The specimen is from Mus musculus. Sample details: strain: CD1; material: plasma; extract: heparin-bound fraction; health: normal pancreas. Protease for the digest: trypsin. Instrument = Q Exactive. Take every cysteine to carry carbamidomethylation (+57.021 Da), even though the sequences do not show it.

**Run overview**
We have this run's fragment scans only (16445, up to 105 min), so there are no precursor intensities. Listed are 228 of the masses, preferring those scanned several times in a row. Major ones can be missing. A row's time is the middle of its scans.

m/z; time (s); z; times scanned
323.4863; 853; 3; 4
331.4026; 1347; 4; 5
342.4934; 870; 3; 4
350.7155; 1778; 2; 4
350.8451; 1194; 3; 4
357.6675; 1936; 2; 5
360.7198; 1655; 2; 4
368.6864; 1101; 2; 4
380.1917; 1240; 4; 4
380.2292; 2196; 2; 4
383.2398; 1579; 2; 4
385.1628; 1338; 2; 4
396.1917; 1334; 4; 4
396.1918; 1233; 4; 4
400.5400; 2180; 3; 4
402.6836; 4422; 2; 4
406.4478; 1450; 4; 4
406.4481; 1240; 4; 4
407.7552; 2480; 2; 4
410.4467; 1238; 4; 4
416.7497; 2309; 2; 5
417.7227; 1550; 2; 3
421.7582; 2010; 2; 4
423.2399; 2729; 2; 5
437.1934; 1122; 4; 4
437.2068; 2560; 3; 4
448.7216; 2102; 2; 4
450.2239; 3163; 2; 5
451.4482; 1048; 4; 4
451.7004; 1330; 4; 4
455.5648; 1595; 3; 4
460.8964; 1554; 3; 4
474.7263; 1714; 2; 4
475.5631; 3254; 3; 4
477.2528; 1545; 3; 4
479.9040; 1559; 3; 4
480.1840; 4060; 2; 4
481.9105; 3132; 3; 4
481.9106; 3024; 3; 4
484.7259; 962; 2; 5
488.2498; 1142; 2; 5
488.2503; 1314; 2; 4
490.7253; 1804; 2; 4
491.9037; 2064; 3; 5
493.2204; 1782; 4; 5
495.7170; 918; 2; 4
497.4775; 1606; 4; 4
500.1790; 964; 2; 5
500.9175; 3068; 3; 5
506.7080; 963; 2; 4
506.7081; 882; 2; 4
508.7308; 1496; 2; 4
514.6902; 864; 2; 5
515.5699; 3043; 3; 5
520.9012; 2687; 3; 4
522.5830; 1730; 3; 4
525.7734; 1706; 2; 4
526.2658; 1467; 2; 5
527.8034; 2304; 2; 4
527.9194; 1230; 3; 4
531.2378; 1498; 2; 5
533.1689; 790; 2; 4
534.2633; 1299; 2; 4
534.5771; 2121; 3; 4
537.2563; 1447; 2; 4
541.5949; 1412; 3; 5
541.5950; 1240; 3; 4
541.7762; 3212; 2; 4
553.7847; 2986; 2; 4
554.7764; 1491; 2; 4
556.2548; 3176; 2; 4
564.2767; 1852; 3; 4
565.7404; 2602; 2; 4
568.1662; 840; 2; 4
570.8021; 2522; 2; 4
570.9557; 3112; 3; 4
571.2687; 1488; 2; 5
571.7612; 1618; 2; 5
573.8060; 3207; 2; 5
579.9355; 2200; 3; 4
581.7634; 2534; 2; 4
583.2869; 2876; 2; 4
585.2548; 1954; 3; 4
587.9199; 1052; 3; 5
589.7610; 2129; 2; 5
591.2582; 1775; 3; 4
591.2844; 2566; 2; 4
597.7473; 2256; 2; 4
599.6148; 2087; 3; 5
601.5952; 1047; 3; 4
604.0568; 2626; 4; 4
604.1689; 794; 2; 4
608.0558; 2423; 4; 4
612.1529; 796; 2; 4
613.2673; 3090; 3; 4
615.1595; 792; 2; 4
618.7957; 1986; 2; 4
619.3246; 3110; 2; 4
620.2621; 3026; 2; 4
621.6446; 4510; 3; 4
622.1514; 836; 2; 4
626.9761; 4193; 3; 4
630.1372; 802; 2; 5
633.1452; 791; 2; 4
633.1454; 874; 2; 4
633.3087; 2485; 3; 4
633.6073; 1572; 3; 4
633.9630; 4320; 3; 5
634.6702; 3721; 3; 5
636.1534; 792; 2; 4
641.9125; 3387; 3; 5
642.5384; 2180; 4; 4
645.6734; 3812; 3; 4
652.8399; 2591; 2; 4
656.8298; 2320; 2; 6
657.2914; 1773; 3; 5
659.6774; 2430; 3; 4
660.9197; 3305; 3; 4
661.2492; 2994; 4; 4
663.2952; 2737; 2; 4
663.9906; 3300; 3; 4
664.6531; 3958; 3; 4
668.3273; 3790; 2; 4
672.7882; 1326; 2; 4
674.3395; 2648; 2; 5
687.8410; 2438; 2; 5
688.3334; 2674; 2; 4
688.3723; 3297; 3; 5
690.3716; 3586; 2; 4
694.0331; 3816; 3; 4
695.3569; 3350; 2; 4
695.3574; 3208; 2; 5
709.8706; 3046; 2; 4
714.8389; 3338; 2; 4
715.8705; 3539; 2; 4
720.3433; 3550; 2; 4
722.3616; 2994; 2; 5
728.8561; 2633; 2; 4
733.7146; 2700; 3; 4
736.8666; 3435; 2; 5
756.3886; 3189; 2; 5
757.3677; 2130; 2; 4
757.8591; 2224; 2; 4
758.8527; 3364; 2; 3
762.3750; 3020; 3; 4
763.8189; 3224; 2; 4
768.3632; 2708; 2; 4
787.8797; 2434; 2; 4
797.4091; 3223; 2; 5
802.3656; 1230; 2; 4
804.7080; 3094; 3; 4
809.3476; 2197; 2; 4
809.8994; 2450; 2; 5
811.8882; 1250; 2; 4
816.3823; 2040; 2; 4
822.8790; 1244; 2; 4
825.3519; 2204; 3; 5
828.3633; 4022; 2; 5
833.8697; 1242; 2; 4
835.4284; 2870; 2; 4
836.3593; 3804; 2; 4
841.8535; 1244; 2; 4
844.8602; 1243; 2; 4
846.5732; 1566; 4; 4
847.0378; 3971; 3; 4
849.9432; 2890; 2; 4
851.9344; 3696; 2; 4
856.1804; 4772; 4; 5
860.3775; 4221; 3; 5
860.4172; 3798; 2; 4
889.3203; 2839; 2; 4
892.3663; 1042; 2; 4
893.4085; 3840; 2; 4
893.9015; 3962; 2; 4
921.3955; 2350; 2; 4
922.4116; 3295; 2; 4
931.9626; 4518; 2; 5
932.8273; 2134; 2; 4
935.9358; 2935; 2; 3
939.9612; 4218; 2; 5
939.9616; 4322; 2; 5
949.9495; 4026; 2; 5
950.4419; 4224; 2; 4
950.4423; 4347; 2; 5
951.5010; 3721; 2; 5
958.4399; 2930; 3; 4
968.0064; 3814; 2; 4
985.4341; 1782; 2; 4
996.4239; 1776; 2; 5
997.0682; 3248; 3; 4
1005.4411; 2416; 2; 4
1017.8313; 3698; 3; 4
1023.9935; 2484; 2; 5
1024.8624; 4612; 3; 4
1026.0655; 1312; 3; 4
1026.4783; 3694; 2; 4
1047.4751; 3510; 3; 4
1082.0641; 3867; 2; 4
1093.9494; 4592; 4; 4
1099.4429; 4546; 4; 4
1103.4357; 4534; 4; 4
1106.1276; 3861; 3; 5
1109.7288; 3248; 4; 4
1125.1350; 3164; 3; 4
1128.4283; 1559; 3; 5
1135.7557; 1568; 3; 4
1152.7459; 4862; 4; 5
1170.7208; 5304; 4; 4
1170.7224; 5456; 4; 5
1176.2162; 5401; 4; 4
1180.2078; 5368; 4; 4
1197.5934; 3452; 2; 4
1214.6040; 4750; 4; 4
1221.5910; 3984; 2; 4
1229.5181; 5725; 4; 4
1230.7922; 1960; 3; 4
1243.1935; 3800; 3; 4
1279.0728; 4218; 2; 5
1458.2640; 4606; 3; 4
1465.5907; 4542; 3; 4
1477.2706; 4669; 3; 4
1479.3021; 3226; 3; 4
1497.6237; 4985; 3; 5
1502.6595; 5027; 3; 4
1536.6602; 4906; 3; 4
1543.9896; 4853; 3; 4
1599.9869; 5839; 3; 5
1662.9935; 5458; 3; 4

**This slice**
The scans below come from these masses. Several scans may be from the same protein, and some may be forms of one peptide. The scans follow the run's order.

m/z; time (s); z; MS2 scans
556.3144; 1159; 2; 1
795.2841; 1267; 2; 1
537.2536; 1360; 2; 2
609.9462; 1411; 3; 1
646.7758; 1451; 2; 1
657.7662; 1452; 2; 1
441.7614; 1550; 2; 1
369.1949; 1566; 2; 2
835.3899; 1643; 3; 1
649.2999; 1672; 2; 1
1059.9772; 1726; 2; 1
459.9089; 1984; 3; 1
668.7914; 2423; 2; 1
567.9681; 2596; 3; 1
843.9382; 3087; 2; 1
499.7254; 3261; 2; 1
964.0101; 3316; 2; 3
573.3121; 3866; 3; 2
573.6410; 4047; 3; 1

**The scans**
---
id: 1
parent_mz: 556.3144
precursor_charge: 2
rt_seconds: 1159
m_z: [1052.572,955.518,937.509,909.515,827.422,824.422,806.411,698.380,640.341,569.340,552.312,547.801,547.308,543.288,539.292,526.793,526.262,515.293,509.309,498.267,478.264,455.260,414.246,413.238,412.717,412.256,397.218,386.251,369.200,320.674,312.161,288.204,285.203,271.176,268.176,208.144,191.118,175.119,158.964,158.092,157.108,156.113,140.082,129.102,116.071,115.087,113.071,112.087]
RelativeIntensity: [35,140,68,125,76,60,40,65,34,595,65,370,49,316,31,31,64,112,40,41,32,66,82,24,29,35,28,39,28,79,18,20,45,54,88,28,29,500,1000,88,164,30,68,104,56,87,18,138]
Top candidate: RKEEPPSLR [fairly confident, 90%]
Fragment assignments: 175.119 = y(1), 288.204 = y(2), 569.340 = y(5), 698.380 = y(6), 827.422 = y(7), 955.518 = y(8), 478.264 = y(8)^2, 285.203 = b(2), 414.246 = b(3), 543.288 = b(4), 640.341 = b(5), 320.674 = b(5)^2, 369.200 = b(6)^2, 824.422 = b(7), 412.717 = b(7)^2, 937.509 = b(8), 157.108 = y(1)-H2O, 158.092 = y(1)-NH3, 271.176 = y(2)-NH3, 455.260 = y(4)-NH3, 552.312 = y(5)-NH3, 268.176 = b(2)-NH3, 397.218 = b(3)-NH3, 526.262 = b(4)-NH3, 312.161 = b(5)-NH3^2, 806.411 = b(7)-H2O, 386.251 = a(3), 515.293 = a(4), 909.515 = a(8), 547.308 = prec-H2O^2, 547.801 = prec-NH3^2, 112.087 = imm R-NH3

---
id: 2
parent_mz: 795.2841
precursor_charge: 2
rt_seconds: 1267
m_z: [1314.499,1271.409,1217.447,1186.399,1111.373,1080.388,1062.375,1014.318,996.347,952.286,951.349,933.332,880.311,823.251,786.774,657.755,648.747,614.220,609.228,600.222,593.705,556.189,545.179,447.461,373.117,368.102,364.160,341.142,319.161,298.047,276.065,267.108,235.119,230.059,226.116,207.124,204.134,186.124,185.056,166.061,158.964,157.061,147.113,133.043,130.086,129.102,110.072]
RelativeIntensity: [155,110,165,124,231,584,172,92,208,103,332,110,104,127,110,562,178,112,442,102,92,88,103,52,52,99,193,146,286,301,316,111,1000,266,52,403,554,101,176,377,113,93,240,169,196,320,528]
Top candidate: CDPHEATCYDDGK + a sodium ion in place of a proton (+21.982 Da) (site open) [fairly confident, 90%]
Source protein: Fibronectin (Fn1, P11276)
Fragment assignments: 147.113 = y(1), 204.134 = y(2), 319.161 = y(3), 880.311 = y(7), 951.349 = y(8), 1080.388 = y(9), 1217.447 = y(10), 609.228 = y(10)^2, 1314.499 = y(11), 657.755 = y(11)^2, 276.065 = b(2), 373.117 = b(3), 1271.409 = b(10), 129.102 = y(1)-H2O, 130.086 = y(1)-NH3, 186.124 = y(2)-H2O, 933.332 = y(8)-H2O, 1062.375 = y(9)-H2O, 600.222 = y(10)-H2O^2, 648.747 = y(11)-H2O^2, 133.043 = a(1), 786.774 = prec-NH3^2, 207.124 = internal PH-CO, 235.119 = internal PH, 267.108 = internal HE, 364.160 = internal PHE, 110.072 = imm H

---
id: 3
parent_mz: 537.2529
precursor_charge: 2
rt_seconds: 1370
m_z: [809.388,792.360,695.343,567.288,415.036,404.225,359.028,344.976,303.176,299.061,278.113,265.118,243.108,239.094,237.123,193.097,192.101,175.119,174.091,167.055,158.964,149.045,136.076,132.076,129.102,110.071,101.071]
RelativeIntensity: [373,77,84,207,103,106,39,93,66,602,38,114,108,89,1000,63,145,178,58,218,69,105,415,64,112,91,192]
Top candidate: TYNQYTQR [confident, 99%]
Source protein: Fibronectin (Fn1, P11276)
Fragment assignments: 175.119 = y(1), 303.176 = y(2), 404.225 = y(3), 567.288 = y(4), 695.343 = y(5), 809.388 = y(6), 265.118 = b(2), 792.360 = y(6)-NH3, 237.123 = a(2), 243.108 = internal NQ, 278.113 = internal YN, 101.071 = imm Q, 136.076 = imm Y

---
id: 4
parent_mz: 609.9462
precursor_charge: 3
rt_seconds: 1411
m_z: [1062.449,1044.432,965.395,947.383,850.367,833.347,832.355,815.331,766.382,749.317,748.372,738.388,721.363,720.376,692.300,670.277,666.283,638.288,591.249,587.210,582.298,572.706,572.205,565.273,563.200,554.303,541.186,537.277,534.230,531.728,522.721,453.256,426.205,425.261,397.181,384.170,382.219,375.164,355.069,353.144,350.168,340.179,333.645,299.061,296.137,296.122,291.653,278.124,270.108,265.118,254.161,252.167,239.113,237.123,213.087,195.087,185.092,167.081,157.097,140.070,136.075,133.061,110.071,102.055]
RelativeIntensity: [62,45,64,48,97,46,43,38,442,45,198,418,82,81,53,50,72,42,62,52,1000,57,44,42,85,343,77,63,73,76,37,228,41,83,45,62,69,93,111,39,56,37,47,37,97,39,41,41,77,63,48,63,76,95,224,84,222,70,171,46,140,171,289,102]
Top candidate: RPGAAEPSPDGTTGHTYN [confident, 99%]
Source protein: Fibronectin (Fn1, P11276)
Fragment assignments: 133.061 = y(1), 296.122 = y(2), 534.230 = y(4), 591.249 = y(5), 692.300 = y(6), 397.181 = y(7)^2, 850.367 = y(8), 965.395 = y(9), 1062.449 = y(10), 531.728 = y(10)^2, 254.161 = b(2), 382.219 = b(4), 453.256 = b(5), 582.298 = b(6), 291.653 = b(6)^2, 340.179 = b(7)^2, 766.382 = b(8), 832.355 = y(8)-H2O, 833.347 = y(8)-NH3, 947.383 = y(9)-H2O, 1044.432 = y(10)-H2O, 522.721 = y(10)-H2O^2, 565.273 = b(6)-NH3, 748.372 = b(8)-H2O, 425.261 = a(5), 554.303 = a(6), 738.388 = a(8), 157.097 = internal PS-CO, 167.081 = internal PS-H2O, 185.092 = internal PS, 195.087 = internal GH, 213.087 = internal PD, 237.123 = internal TY-CO, 239.113 = internal HT, 265.118 = internal TY, 270.108 = internal PDG, 278.124 = internal TGH-H2O, 296.137 = internal TGH, 102.055 = imm E, 110.071 = imm H, 136.075 = imm Y

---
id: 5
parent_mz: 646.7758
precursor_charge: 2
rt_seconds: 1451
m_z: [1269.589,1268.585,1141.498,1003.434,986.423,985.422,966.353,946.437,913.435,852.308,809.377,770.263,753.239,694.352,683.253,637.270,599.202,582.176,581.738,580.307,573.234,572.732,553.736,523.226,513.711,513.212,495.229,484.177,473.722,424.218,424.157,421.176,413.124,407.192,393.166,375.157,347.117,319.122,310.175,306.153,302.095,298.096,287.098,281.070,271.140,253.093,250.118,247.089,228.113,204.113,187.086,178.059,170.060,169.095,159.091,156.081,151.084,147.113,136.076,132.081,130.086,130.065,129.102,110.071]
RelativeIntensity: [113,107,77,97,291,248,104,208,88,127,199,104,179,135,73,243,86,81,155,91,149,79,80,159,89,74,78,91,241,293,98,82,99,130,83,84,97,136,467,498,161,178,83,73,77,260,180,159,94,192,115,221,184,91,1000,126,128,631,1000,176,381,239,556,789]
Top candidate: WCHDNGVNYK [confident, 99%]
Source protein: Fibronectin (Fn1, P11276)
Fragment assignments: 147.113 = y(1), 310.175 = y(2), 424.218 = y(3), 580.307 = y(5), 694.352 = y(6), 809.377 = y(7), 946.437 = y(8), 473.722 = y(8)^2, 553.736 = y(9)^2, 347.117 = b(2), 484.177 = b(3), 599.202 = b(4), 770.263 = b(6), 129.102 = y(1)-H2O, 130.086 = y(1)-NH3, 407.192 = y(3)-NH3, 753.239 = b(6)-NH3, 852.308 = b(7)-NH3, 966.353 = b(8)-NH3, 319.122 = a(2), 253.093 = internal HD, 271.140 = internal NGV, 287.098 = internal DNG, 298.096 = internal CH, 413.124 = internal CHD, 424.157 = internal HDNG, 110.071 = imm H, 136.076 = imm Y, 159.091 = imm W

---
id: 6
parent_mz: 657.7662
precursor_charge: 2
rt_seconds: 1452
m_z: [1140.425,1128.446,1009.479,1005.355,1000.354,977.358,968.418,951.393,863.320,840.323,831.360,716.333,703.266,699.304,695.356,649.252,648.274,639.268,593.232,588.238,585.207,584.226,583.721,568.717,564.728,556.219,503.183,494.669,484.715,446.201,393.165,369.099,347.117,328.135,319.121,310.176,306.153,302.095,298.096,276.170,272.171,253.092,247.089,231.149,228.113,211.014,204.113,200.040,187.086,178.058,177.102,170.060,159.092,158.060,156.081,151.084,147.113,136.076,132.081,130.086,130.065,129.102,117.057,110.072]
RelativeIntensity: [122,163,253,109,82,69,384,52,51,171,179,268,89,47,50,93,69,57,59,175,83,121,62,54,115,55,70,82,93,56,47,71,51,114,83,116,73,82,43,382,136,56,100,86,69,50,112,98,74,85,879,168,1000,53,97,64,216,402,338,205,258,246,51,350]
Top candidate: unknown

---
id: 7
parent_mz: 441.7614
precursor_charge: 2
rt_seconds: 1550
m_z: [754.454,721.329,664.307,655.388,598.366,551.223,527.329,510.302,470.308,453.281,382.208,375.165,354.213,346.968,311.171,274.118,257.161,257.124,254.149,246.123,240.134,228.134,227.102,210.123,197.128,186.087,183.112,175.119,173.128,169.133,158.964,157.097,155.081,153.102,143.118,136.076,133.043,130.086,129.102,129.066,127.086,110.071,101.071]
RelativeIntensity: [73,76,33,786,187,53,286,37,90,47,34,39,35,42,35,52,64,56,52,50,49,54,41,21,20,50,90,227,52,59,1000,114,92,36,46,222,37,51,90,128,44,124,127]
Top candidate: QVLNVGPR [doubtful, 30%]
Source protein: Envelope protein (A0A0A0UCD5), if the peptide is right
Fragment assignments: 175.119 = y(1), 655.388 = y(6), 754.454 = y(7), 228.134 = b(2), 210.123 = b(2)-H2O, 101.071 = a(1), 254.149 = internal VGP

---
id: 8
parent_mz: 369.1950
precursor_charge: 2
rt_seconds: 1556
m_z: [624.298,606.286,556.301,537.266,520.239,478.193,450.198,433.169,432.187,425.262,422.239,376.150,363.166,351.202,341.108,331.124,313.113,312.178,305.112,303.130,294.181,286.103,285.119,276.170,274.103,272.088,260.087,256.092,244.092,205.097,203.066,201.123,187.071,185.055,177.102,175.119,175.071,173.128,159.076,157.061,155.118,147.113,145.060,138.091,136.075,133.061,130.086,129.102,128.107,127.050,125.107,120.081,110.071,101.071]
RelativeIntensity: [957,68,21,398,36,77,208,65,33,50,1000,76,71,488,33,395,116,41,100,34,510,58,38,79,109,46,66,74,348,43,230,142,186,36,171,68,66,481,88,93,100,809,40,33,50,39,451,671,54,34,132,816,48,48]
Top candidate: LSDAGFK [confident, 99%]
Source protein: Fibronectin (Fn1, P11276)
Fragment assignments: 147.113 = y(1), 294.181 = y(2), 351.202 = y(3), 422.239 = y(4), 537.266 = y(5), 624.298 = y(6), 201.123 = b(2), 129.102 = y(1)-H2O, 130.086 = y(1)-NH3, 276.170 = y(2)-H2O, 520.239 = y(5)-NH3, 606.286 = y(6)-H2O, 173.128 = a(2), 159.076 = internal DA-CO, 175.071 = internal SD-CO, 177.102 = internal GF-CO, 185.055 = internal SD-H2O, 187.071 = internal DA, 203.066 = internal SD, 205.097 = internal GF, 244.092 = internal DAG, 256.092 = internal SDA-H2O, 274.103 = internal SDA, 331.124 = internal SDAG, 120.081 = imm F

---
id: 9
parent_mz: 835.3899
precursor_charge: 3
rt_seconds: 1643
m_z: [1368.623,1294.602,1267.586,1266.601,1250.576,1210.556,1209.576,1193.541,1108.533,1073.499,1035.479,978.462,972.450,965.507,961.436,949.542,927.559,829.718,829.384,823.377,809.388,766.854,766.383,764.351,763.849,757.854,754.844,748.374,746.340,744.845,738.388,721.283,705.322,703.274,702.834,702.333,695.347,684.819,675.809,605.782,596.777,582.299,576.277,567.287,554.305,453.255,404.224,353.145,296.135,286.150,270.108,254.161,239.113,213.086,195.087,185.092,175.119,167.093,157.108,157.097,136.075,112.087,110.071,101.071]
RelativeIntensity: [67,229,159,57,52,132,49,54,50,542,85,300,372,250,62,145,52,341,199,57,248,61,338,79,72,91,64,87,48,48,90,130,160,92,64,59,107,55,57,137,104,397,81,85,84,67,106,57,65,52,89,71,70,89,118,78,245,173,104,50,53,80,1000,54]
Relative to scan 4, the neutral mass is about 676.33 Da heavier. Shared peaks include that scan's b(2), b(5), b(6) and b(8). Moved by the same mass: scan 4's y(1) to 809.388 (y(6) here), y(2) to 972.450 (y(7) here), y(4) to 1210.556 (y(9) here), y(5) to 1267.586 (y(10) here), y(6) to 1368.623 (y(11) here).
Top candidate: RPGAAEPSPDGTTGHTYNQYTQR [confident, 99%]
Source protein: Fibronectin (Fn1, P11276)
Fragment assignments: 175.119 = y(1), 404.224 = y(3), 567.287 = y(4), 695.347 = y(5), 809.388 = y(6), 972.450 = y(7), 1073.499 = y(8), 1210.556 = y(9), 605.782 = y(9)^2, 1267.586 = y(10), 1368.623 = y(11), 684.819 = y(11)^2, 763.849 = y(13)^2, 254.161 = b(2), 453.255 = b(5), 582.299 = b(6), 766.383 = b(8), 978.462 = b(10), 1035.479 = b(11), 1294.602 = b(14), 766.854 = b(16)^2, 157.108 = y(1)-H2O, 286.150 = y(2)-NH3, 1193.541 = y(9)-NH3, 596.777 = y(9)-H2O^2, 675.809 = y(11)-H2O^2, 754.844 = y(13)-H2O^2, 748.374 = b(8)-H2O, 961.436 = b(10)-NH3, 757.854 = b(16)-H2O^2, 554.305 = a(6), 738.388 = a(8), 1266.601 = a(14), 829.384 = prec-H2O^3, 829.718 = prec-NH3^3, 157.097 = internal PS-CO, 167.093 = internal GH-CO, 185.092 = internal PS, 195.087 = internal GH, 213.086 = internal PD, 239.113 = internal HT, 270.108 = internal PDG, 296.135 = internal TGH, 101.071 = imm Q, 110.071 = imm H, 112.087 = imm R-NH3, 136.075 = imm Y, 764.351 = y(13)^2 M+1

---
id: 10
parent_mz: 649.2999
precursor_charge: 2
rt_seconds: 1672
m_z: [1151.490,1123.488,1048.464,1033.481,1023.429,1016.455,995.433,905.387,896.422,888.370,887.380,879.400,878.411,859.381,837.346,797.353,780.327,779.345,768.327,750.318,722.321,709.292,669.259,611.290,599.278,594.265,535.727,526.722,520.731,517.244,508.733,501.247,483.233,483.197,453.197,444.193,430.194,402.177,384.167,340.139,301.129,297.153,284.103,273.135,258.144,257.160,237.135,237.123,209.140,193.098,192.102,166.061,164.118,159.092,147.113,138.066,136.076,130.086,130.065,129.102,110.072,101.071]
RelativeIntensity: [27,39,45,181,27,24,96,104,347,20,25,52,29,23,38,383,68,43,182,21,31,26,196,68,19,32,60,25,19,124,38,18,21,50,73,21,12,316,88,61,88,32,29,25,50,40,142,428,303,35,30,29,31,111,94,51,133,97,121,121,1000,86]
Top candidate: TYHVGEQWQK with a sodium ion in place of a proton (+21.982 Da) (unlocalised) [fairly confident, 90%]
Source protein: Fibronectin (Fn1, P11276)
Fragment assignments: 147.113 = y(1), 797.353 = y(6), 896.422 = y(7), 1033.481 = y(8), 517.244 = y(8)^2, 402.177 = b(3), 501.247 = b(4), 709.292 = b(6), 837.346 = b(7), 1023.429 = b(8), 1151.490 = b(9), 129.102 = y(1)-H2O, 130.086 = y(1)-NH3, 257.160 = y(2)-H2O, 258.144 = y(2)-NH3, 722.321 = y(5)-H2O, 779.345 = y(6)-H2O, 780.327 = y(6)-NH3, 878.411 = y(7)-H2O, 879.400 = y(7)-NH3, 1016.455 = y(8)-NH3, 508.733 = y(8)-NH3^2, 384.167 = b(3)-H2O, 483.233 = b(4)-H2O, 237.123 = a(2), 995.433 = a(8), 1123.488 = a(9), 209.140 = internal HV-CO, 237.135 = internal HV, 273.135 = internal YH-CO, 301.129 = internal YH, 101.071 = imm Q, 110.072 = imm H, 136.076 = imm Y, 159.092 = imm W

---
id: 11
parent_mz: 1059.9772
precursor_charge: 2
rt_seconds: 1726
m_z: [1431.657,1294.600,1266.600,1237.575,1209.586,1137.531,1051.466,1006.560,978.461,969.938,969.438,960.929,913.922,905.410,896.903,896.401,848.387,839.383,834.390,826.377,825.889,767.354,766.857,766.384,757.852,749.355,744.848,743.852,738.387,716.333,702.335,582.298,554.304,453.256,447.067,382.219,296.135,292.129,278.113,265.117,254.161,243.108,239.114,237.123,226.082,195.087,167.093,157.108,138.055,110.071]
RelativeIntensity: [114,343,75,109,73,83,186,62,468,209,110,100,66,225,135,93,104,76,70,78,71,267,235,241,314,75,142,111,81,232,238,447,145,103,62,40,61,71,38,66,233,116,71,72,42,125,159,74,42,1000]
Against scan 4, the neutral mass is about 291.12 Da heavier. The peaks in common include that scan's b(2), b(4), b(5), b(6) and b(8).
Top candidate: RPGAAEPSPDGTTGHTYNQY [confident, 99%]
Source protein: Fibronectin (Fn1, P11276)
Fragment assignments: 254.161 = b(2), 382.219 = b(4), 453.256 = b(5), 582.298 = b(6), 766.384 = b(8), 978.461 = b(10), 1237.575 = b(13), 1294.600 = b(14), 1431.657 = b(15), 716.333 = b(15)^2, 766.857 = b(16)^2, 848.387 = b(17)^2, 905.410 = b(18)^2, 969.438 = b(19)^2, 292.129 = y(2)-H2O, 749.355 = b(8)-NH3, 757.852 = b(16)-H2O^2, 839.383 = b(17)-H2O^2, 896.401 = b(18)-H2O^2, 896.903 = b(18)-NH3^2, 960.929 = b(19)-NH3^2, 554.304 = a(6), 738.387 = a(8), 1209.586 = a(13), 1266.600 = a(14), 1051.466 = prec-NH3^2, 167.093 = internal GH-CO, 195.087 = internal GH, 237.123 = internal TY-CO, 239.114 = internal HT, 243.108 = internal NQ, 265.117 = internal TY, 278.113 = internal YN, 296.135 = internal TGH, 110.071 = imm H, 767.354 = b(16)^2 M+1, 969.938 = b(19)^2 M+1

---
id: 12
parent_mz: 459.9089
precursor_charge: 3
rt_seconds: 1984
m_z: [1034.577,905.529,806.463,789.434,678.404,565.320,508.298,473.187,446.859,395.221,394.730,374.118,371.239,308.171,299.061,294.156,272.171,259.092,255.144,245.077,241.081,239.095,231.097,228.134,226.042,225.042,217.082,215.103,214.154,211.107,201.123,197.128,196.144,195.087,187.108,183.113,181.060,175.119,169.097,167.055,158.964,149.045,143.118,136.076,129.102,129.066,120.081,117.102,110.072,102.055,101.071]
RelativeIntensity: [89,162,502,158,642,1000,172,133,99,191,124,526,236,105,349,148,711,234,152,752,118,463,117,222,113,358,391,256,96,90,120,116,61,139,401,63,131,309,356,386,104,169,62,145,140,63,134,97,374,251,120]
Top candidate: VDEEVQIGHVPR [confident, 99%]
Source protein: Fibronectin (Fn1, P11276)
Fragment assignments: 175.119 = y(1), 272.171 = y(2), 371.239 = y(3), 508.298 = y(4), 565.320 = y(5), 678.404 = y(6), 806.463 = y(7), 905.529 = y(8), 1034.577 = y(9), 215.103 = b(2), 473.187 = b(4), 255.144 = y(2)-NH3, 789.434 = y(7)-NH3, 395.221 = y(7)-NH3^2, 187.108 = a(2), 195.087 = internal GH, 197.128 = internal VP, 217.082 = internal DE-CO, 228.134 = internal VQ, 231.097 = internal EE-CO, 241.081 = internal EE-H2O, 245.077 = internal DE, 259.092 = internal EE, 294.156 = internal GHV, 308.171 = internal IGH, 374.118 = internal DEE, 101.071 = imm Q, 102.055 = imm E, 110.072 = imm H

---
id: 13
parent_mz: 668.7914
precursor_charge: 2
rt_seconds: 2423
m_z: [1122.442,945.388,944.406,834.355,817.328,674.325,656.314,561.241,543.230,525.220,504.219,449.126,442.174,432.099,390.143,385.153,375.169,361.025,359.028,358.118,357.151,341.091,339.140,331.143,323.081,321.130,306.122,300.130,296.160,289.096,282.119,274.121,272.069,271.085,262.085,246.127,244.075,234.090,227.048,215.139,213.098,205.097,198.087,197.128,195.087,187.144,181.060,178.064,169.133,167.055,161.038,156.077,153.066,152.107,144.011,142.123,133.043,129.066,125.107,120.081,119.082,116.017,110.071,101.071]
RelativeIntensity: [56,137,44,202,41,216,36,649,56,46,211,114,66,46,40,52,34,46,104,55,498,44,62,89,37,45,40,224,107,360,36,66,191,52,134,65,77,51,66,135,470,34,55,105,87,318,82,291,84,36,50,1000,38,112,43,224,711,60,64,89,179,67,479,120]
Top candidate: LTCQCLGFGSGH [confident, 99%]
Source protein: Fibronectin (Fn1, P11276)
Fragment assignments: 156.077 = y(1), 213.098 = y(2), 300.130 = y(3), 357.151 = y(4), 504.219 = y(5), 561.241 = y(6), 674.325 = y(7), 834.355 = y(8), 1122.442 = y(10), 215.139 = b(2), 375.169 = b(3), 195.087 = y(2)-H2O, 282.119 = y(3)-H2O, 339.140 = y(4)-H2O, 543.230 = y(6)-H2O, 656.314 = y(7)-H2O, 944.406 = y(9)-H2O, 945.388 = y(9)-NH3, 197.128 = b(2)-H2O, 187.144 = a(2), 205.097 = internal GF, 234.090 = internal TC-CO, 244.075 = internal TC-H2O, 246.127 = internal CL-CO, 262.085 = internal TC, 274.121 = internal CL, 289.096 = internal CQ, 331.143 = internal CLG, 390.143 = internal TCQ, 449.126 = internal CQC, 101.071 = imm Q, 110.071 = imm H, 120.081 = imm F, 133.043 = imm C(cam)

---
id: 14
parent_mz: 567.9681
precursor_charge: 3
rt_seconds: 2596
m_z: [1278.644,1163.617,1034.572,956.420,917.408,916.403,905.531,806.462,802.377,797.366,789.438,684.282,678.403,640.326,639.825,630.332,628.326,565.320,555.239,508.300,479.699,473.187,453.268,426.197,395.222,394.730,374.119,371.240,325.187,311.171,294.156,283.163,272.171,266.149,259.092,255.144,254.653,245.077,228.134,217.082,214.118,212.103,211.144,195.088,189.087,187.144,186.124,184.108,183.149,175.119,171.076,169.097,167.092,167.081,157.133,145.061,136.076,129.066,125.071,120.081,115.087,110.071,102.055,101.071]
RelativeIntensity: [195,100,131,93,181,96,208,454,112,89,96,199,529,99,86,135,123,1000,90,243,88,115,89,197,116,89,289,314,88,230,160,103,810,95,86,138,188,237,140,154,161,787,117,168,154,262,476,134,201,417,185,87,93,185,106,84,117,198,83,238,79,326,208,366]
Compared with scan 12, this peptide measures about 324.18 Da heavier. Recurring here: scan 12's y(2), y(3), y(4), y(5), y(6), y(7), y(8) and y(9). Moved by the same mass: scan 12's b(4) to 797.366 (b(7) here).
Top candidate: LPNVDEEVQIGHVPR [confident, 99%]
Source protein: Fibronectin (Fn1, P11276)
Fragment assignments: 175.119 = y(1), 272.171 = y(2), 371.240 = y(3), 186.124 = y(3)^2, 508.300 = y(4), 254.653 = y(4)^2, 565.320 = y(5), 283.163 = y(5)^2, 678.403 = y(6), 806.462 = y(7), 905.531 = y(8), 453.268 = y(8)^2, 1034.572 = y(9), 1163.617 = y(10), 1278.644 = y(11), 639.825 = y(11)^2, 211.144 = b(2), 325.187 = b(3), 797.366 = b(7), 255.144 = y(2)-NH3, 789.438 = y(7)-NH3, 395.222 = y(7)-NH3^2, 183.149 = a(2), 167.092 = internal GH-CO, 184.108 = internal PN-CO, 195.088 = internal GH, 212.103 = internal PN, 214.118 = internal NV, 217.082 = internal DE-CO, 228.134 = internal VQ, 245.077 = internal DE, 259.092 = internal EE, 294.156 = internal GHV, 311.171 = internal PNV, 374.119 = internal DEE, 426.197 = internal PNVD, 473.187 = internal VDEE, 555.239 = internal PNVDE, 684.282 = internal PNVDEE, 101.071 = imm Q, 102.055 = imm E, 110.071 = imm H, 640.326 = y(11)^2 M+1

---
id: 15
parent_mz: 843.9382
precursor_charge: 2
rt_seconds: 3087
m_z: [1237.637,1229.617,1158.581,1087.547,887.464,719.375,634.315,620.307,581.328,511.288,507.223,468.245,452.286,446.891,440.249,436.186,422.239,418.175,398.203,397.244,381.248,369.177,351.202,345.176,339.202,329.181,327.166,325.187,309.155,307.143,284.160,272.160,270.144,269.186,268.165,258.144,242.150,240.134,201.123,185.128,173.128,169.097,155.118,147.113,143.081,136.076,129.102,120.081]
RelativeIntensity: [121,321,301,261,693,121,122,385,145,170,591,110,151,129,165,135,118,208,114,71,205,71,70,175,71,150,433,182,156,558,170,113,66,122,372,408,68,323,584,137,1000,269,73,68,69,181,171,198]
Top candidate: SLGSLAAAEPAVIAECK [confident, 99%]
Source protein: Platelet-derived growth factor subunit B (Pdgfb, P31240)
Fragment assignments: 147.113 = y(1), 307.143 = y(2), 436.186 = y(3), 507.223 = y(4), 620.307 = y(5), 719.375 = y(6), 887.464 = y(8), 1087.547 = y(10), 1158.581 = y(11), 1229.617 = y(12), 201.123 = b(2), 258.144 = b(3), 345.176 = b(4), 129.102 = y(1)-H2O, 418.175 = y(3)-H2O, 240.134 = b(3)-H2O, 327.166 = b(4)-H2O, 440.249 = b(5)-H2O, 511.288 = b(6)-H2O, 173.128 = a(2), 143.081 = internal AA, 169.097 = internal PA, 185.128 = internal LA, 268.165 = internal PAV, 272.160 = internal SLA, 329.181 = internal GSLA, 369.177 = internal AAEP, 381.248 = internal PAVI, 452.286 = internal PAVIA, 581.328 = internal PAVIAE

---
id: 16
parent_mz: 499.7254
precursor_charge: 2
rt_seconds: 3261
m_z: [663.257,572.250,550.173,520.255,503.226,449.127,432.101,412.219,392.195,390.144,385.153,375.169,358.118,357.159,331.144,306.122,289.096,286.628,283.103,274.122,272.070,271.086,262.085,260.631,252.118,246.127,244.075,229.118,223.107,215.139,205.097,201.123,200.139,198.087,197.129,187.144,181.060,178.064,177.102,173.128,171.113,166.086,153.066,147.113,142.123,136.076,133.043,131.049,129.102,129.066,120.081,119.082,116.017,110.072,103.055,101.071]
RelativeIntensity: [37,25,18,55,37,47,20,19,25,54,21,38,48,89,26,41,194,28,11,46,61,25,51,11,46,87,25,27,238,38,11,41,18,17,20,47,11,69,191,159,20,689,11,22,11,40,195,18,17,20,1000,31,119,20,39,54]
Against scan 13, this peptide measures about 338.13 Da lighter. Shared peaks include scan 13's b(2) and b(3). Shifted by that mass: scan 13's y(5) to 166.086 (y(1) here), y(6) to 223.107 (y(2) here).
Top candidate: LTCQCLGF [confident, 99%]
Source protein: Fibronectin (Fn1, P11276)
Fragment assignments: 166.086 = y(1), 223.107 = y(2), 215.139 = b(2), 375.169 = b(3), 503.226 = b(4), 663.257 = b(5), 205.097 = y(2)-H2O, 197.129 = b(2)-H2O, 357.159 = b(3)-H2O, 187.144 = a(2), 171.113 = internal LG, 244.075 = internal TC-H2O, 246.127 = internal CL-CO, 262.085 = internal TC, 274.122 = internal CL, 289.096 = internal CQ, 331.144 = internal CLG, 390.144 = internal TCQ, 449.127 = internal CQC, 550.173 = internal TCQC, 101.071 = imm Q, 120.081 = imm F, 133.043 = imm C(cam)

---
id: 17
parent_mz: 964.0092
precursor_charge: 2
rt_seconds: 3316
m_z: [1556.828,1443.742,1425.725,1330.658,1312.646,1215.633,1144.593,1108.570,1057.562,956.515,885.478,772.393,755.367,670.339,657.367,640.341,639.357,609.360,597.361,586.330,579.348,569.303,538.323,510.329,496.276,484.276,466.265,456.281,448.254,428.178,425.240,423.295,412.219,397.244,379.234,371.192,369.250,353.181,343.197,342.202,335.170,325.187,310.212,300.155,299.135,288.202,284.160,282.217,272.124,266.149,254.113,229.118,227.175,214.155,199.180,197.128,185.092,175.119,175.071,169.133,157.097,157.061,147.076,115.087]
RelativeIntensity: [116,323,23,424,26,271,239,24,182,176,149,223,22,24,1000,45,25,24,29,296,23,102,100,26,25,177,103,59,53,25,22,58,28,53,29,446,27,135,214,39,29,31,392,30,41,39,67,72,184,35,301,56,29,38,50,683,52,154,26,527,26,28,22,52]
Top candidate: SSPVIIDASTAIDAPSNLR [confident, 99%]
Source protein: Fibronectin (Fn1, P11276)
Fragment assignments: 175.119 = y(1), 288.202 = y(2), 586.330 = y(5), 657.367 = y(6), 772.393 = y(7), 885.478 = y(8), 956.515 = y(9), 1057.562 = y(10), 1144.593 = y(11), 1215.633 = y(12), 1330.658 = y(13), 1443.742 = y(14), 1556.828 = y(15), 175.071 = b(2), 272.124 = b(3), 371.192 = b(4), 484.276 = b(5), 597.361 = b(6), 569.303 = y(5)-NH3, 639.357 = y(6)-H2O, 640.341 = y(6)-NH3, 755.367 = y(7)-NH3, 1312.646 = y(13)-H2O, 1425.725 = y(14)-H2O, 157.061 = b(2)-H2O, 254.113 = b(3)-H2O, 353.181 = b(4)-H2O, 466.265 = b(5)-H2O, 579.348 = b(6)-H2O, 147.076 = a(2), 343.197 = a(4), 456.281 = a(5), 157.097 = internal SP-CO, 169.133 = internal PV-CO, 185.092 = internal SP, 197.128 = internal PV, 199.180 = internal II-CO, 227.175 = internal II, 229.118 = internal ID, 266.149 = internal SPV-H2O, 284.160 = internal SPV, 299.135 = internal PSN, 300.155 = internal IDA, 310.212 = internal PVI, 342.202 = internal IID, 397.244 = internal SPVI, 412.219 = internal PSNL, 423.295 = internal PVII, 538.323 = internal PVIID, 609.360 = internal PVIIDA

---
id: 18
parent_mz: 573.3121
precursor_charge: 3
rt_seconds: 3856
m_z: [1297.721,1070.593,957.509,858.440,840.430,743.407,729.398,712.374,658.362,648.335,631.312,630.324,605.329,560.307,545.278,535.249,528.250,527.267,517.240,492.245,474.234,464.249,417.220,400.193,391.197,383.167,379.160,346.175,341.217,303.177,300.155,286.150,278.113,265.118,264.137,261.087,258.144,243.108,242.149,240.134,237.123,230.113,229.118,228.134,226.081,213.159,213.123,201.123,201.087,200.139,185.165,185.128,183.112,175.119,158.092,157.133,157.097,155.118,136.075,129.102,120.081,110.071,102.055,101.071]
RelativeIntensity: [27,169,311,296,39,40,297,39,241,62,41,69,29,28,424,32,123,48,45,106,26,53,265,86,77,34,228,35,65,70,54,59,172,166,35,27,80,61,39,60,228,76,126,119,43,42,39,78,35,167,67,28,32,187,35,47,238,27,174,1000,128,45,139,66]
Top candidate: GVTYNIIVEALQNQR [confident, 99%]
Source protein: Fibronectin (Fn1, P11276)
Fragment assignments: 175.119 = y(1), 303.177 = y(2), 417.220 = y(3), 545.278 = y(4), 658.362 = y(5), 729.398 = y(6), 858.440 = y(7), 957.509 = y(8), 1070.593 = y(9), 1297.721 = y(11), 157.097 = b(2), 258.144 = b(3), 535.249 = b(5), 648.335 = b(6), 158.092 = y(1)-NH3, 286.150 = y(2)-NH3, 400.193 = y(3)-NH3, 527.267 = y(4)-H2O, 528.250 = y(4)-NH3, 712.374 = y(6)-NH3, 840.430 = y(7)-H2O, 240.134 = b(3)-H2O, 517.240 = b(5)-H2O, 630.324 = b(6)-H2O, 631.312 = b(6)-NH3, 743.407 = b(7)-H2O, 129.102 = a(2), 157.133 = internal AL-CO, 183.112 = internal VT-H2O, 185.128 = internal AL, 185.165 = internal IV-CO, 200.139 = internal NI-CO, 201.087 = internal EA, 201.123 = internal VT, 213.159 = internal IV, 228.134 = internal NI, 229.118 = internal VE, 237.123 = internal TY-CO, 242.149 = internal LQ, 243.108 = internal QN, 265.118 = internal TY, 278.113 = internal YN, 300.155 = internal VEA, 341.217 = internal NII, 379.160 = internal TYN, 391.197 = internal YNI, 492.245 = internal TYNI, 101.071 = imm Q, 102.055 = imm E, 136.075 = imm Y

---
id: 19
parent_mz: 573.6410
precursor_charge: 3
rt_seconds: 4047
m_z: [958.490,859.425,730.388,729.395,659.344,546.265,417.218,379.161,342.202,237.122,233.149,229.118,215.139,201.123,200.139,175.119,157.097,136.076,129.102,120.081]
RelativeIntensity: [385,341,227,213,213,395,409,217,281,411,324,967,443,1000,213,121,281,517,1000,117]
Compared with scan 18, the neutral mass is about 0.99 Da heavier. Recurring here: that scan's b(2), y(1) and y(3). Moved by the same mass: that scan's y(4) to 546.265, y(5) to 659.344, y(6) to 730.388, y(7) to 859.425, y(8) to 958.490.
Top candidate: GVTYNIIVEALQ[Deamidated]NQR [fairly confident, 95%]
Source protein: Fibronectin (Fn1, P11276)
Fragment assignments: 175.119 = y(1), 417.218 = y(3), 546.265 = y(4), 659.344 = y(5), 730.388 = y(6), 859.425 = y(7), 958.490 = y(8), 157.097 = b(2), 129.102 = a(2), 201.123 = internal VT, 229.118 = internal VE, 342.202 = internal IVE, 379.161 = internal TYN, 136.076 = imm Y

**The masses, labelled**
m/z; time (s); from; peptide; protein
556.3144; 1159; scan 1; RKEEPPSLR; -
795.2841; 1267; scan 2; CDPHEATCYDDGK with a sodium ion in place of a proton (+21.982 Da); the site is not settled; Fn1
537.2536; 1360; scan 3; TYNQYTQR; Fn1
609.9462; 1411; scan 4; RPGAAEPSPDGTTGHTYN; Fn1
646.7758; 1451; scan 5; WCHDNGVNYK; Fn1
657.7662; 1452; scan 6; not assigned; -
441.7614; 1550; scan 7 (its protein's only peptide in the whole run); QVLNVGPR (only a guess); Envelope protein (A0A0A0UCD5), if the peptide is right (rests on one peptide)
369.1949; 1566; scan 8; LSDAGFK; Fn1
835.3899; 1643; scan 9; RPGAAEPSPDGTTGHTYNQYTQR; Fn1
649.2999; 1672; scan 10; TYHVGEQWQK with a sodium ion in place of a proton (+21.982 Da) (unlocalised); Fn1
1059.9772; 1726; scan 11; RPGAAEPSPDGTTGHTYNQY; Fn1
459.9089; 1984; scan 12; VDEEVQIGHVPR; Fn1
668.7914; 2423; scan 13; LTCQCLGFGSGH; Fn1
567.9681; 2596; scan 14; LPNVDEEVQIGHVPR; Fn1
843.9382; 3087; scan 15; SLGSLAAAEPAVIAECK; Pdgfb
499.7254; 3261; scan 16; LTCQCLGF; Fn1
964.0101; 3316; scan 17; SSPVIIDASTAIDAPSNLR; Fn1
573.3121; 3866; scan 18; GVTYNIIVEALQNQR; Fn1
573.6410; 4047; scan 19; GVTYNIIVEALQ[Deamidated]NQR; Fn1

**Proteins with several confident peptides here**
- Scans 2, 3, 4, 5, 8, 9, 10, 11, 12, 13, 14, 16, 17, 18 and 19: 14 peptides of Fibronectin (Fn1, P11276). These scans cover residues 1982-2000, 2167-2181, 2255-2269, 2314-2332, 2340-2349, 2378-2400 and 2425-2447 of its 2477 residues.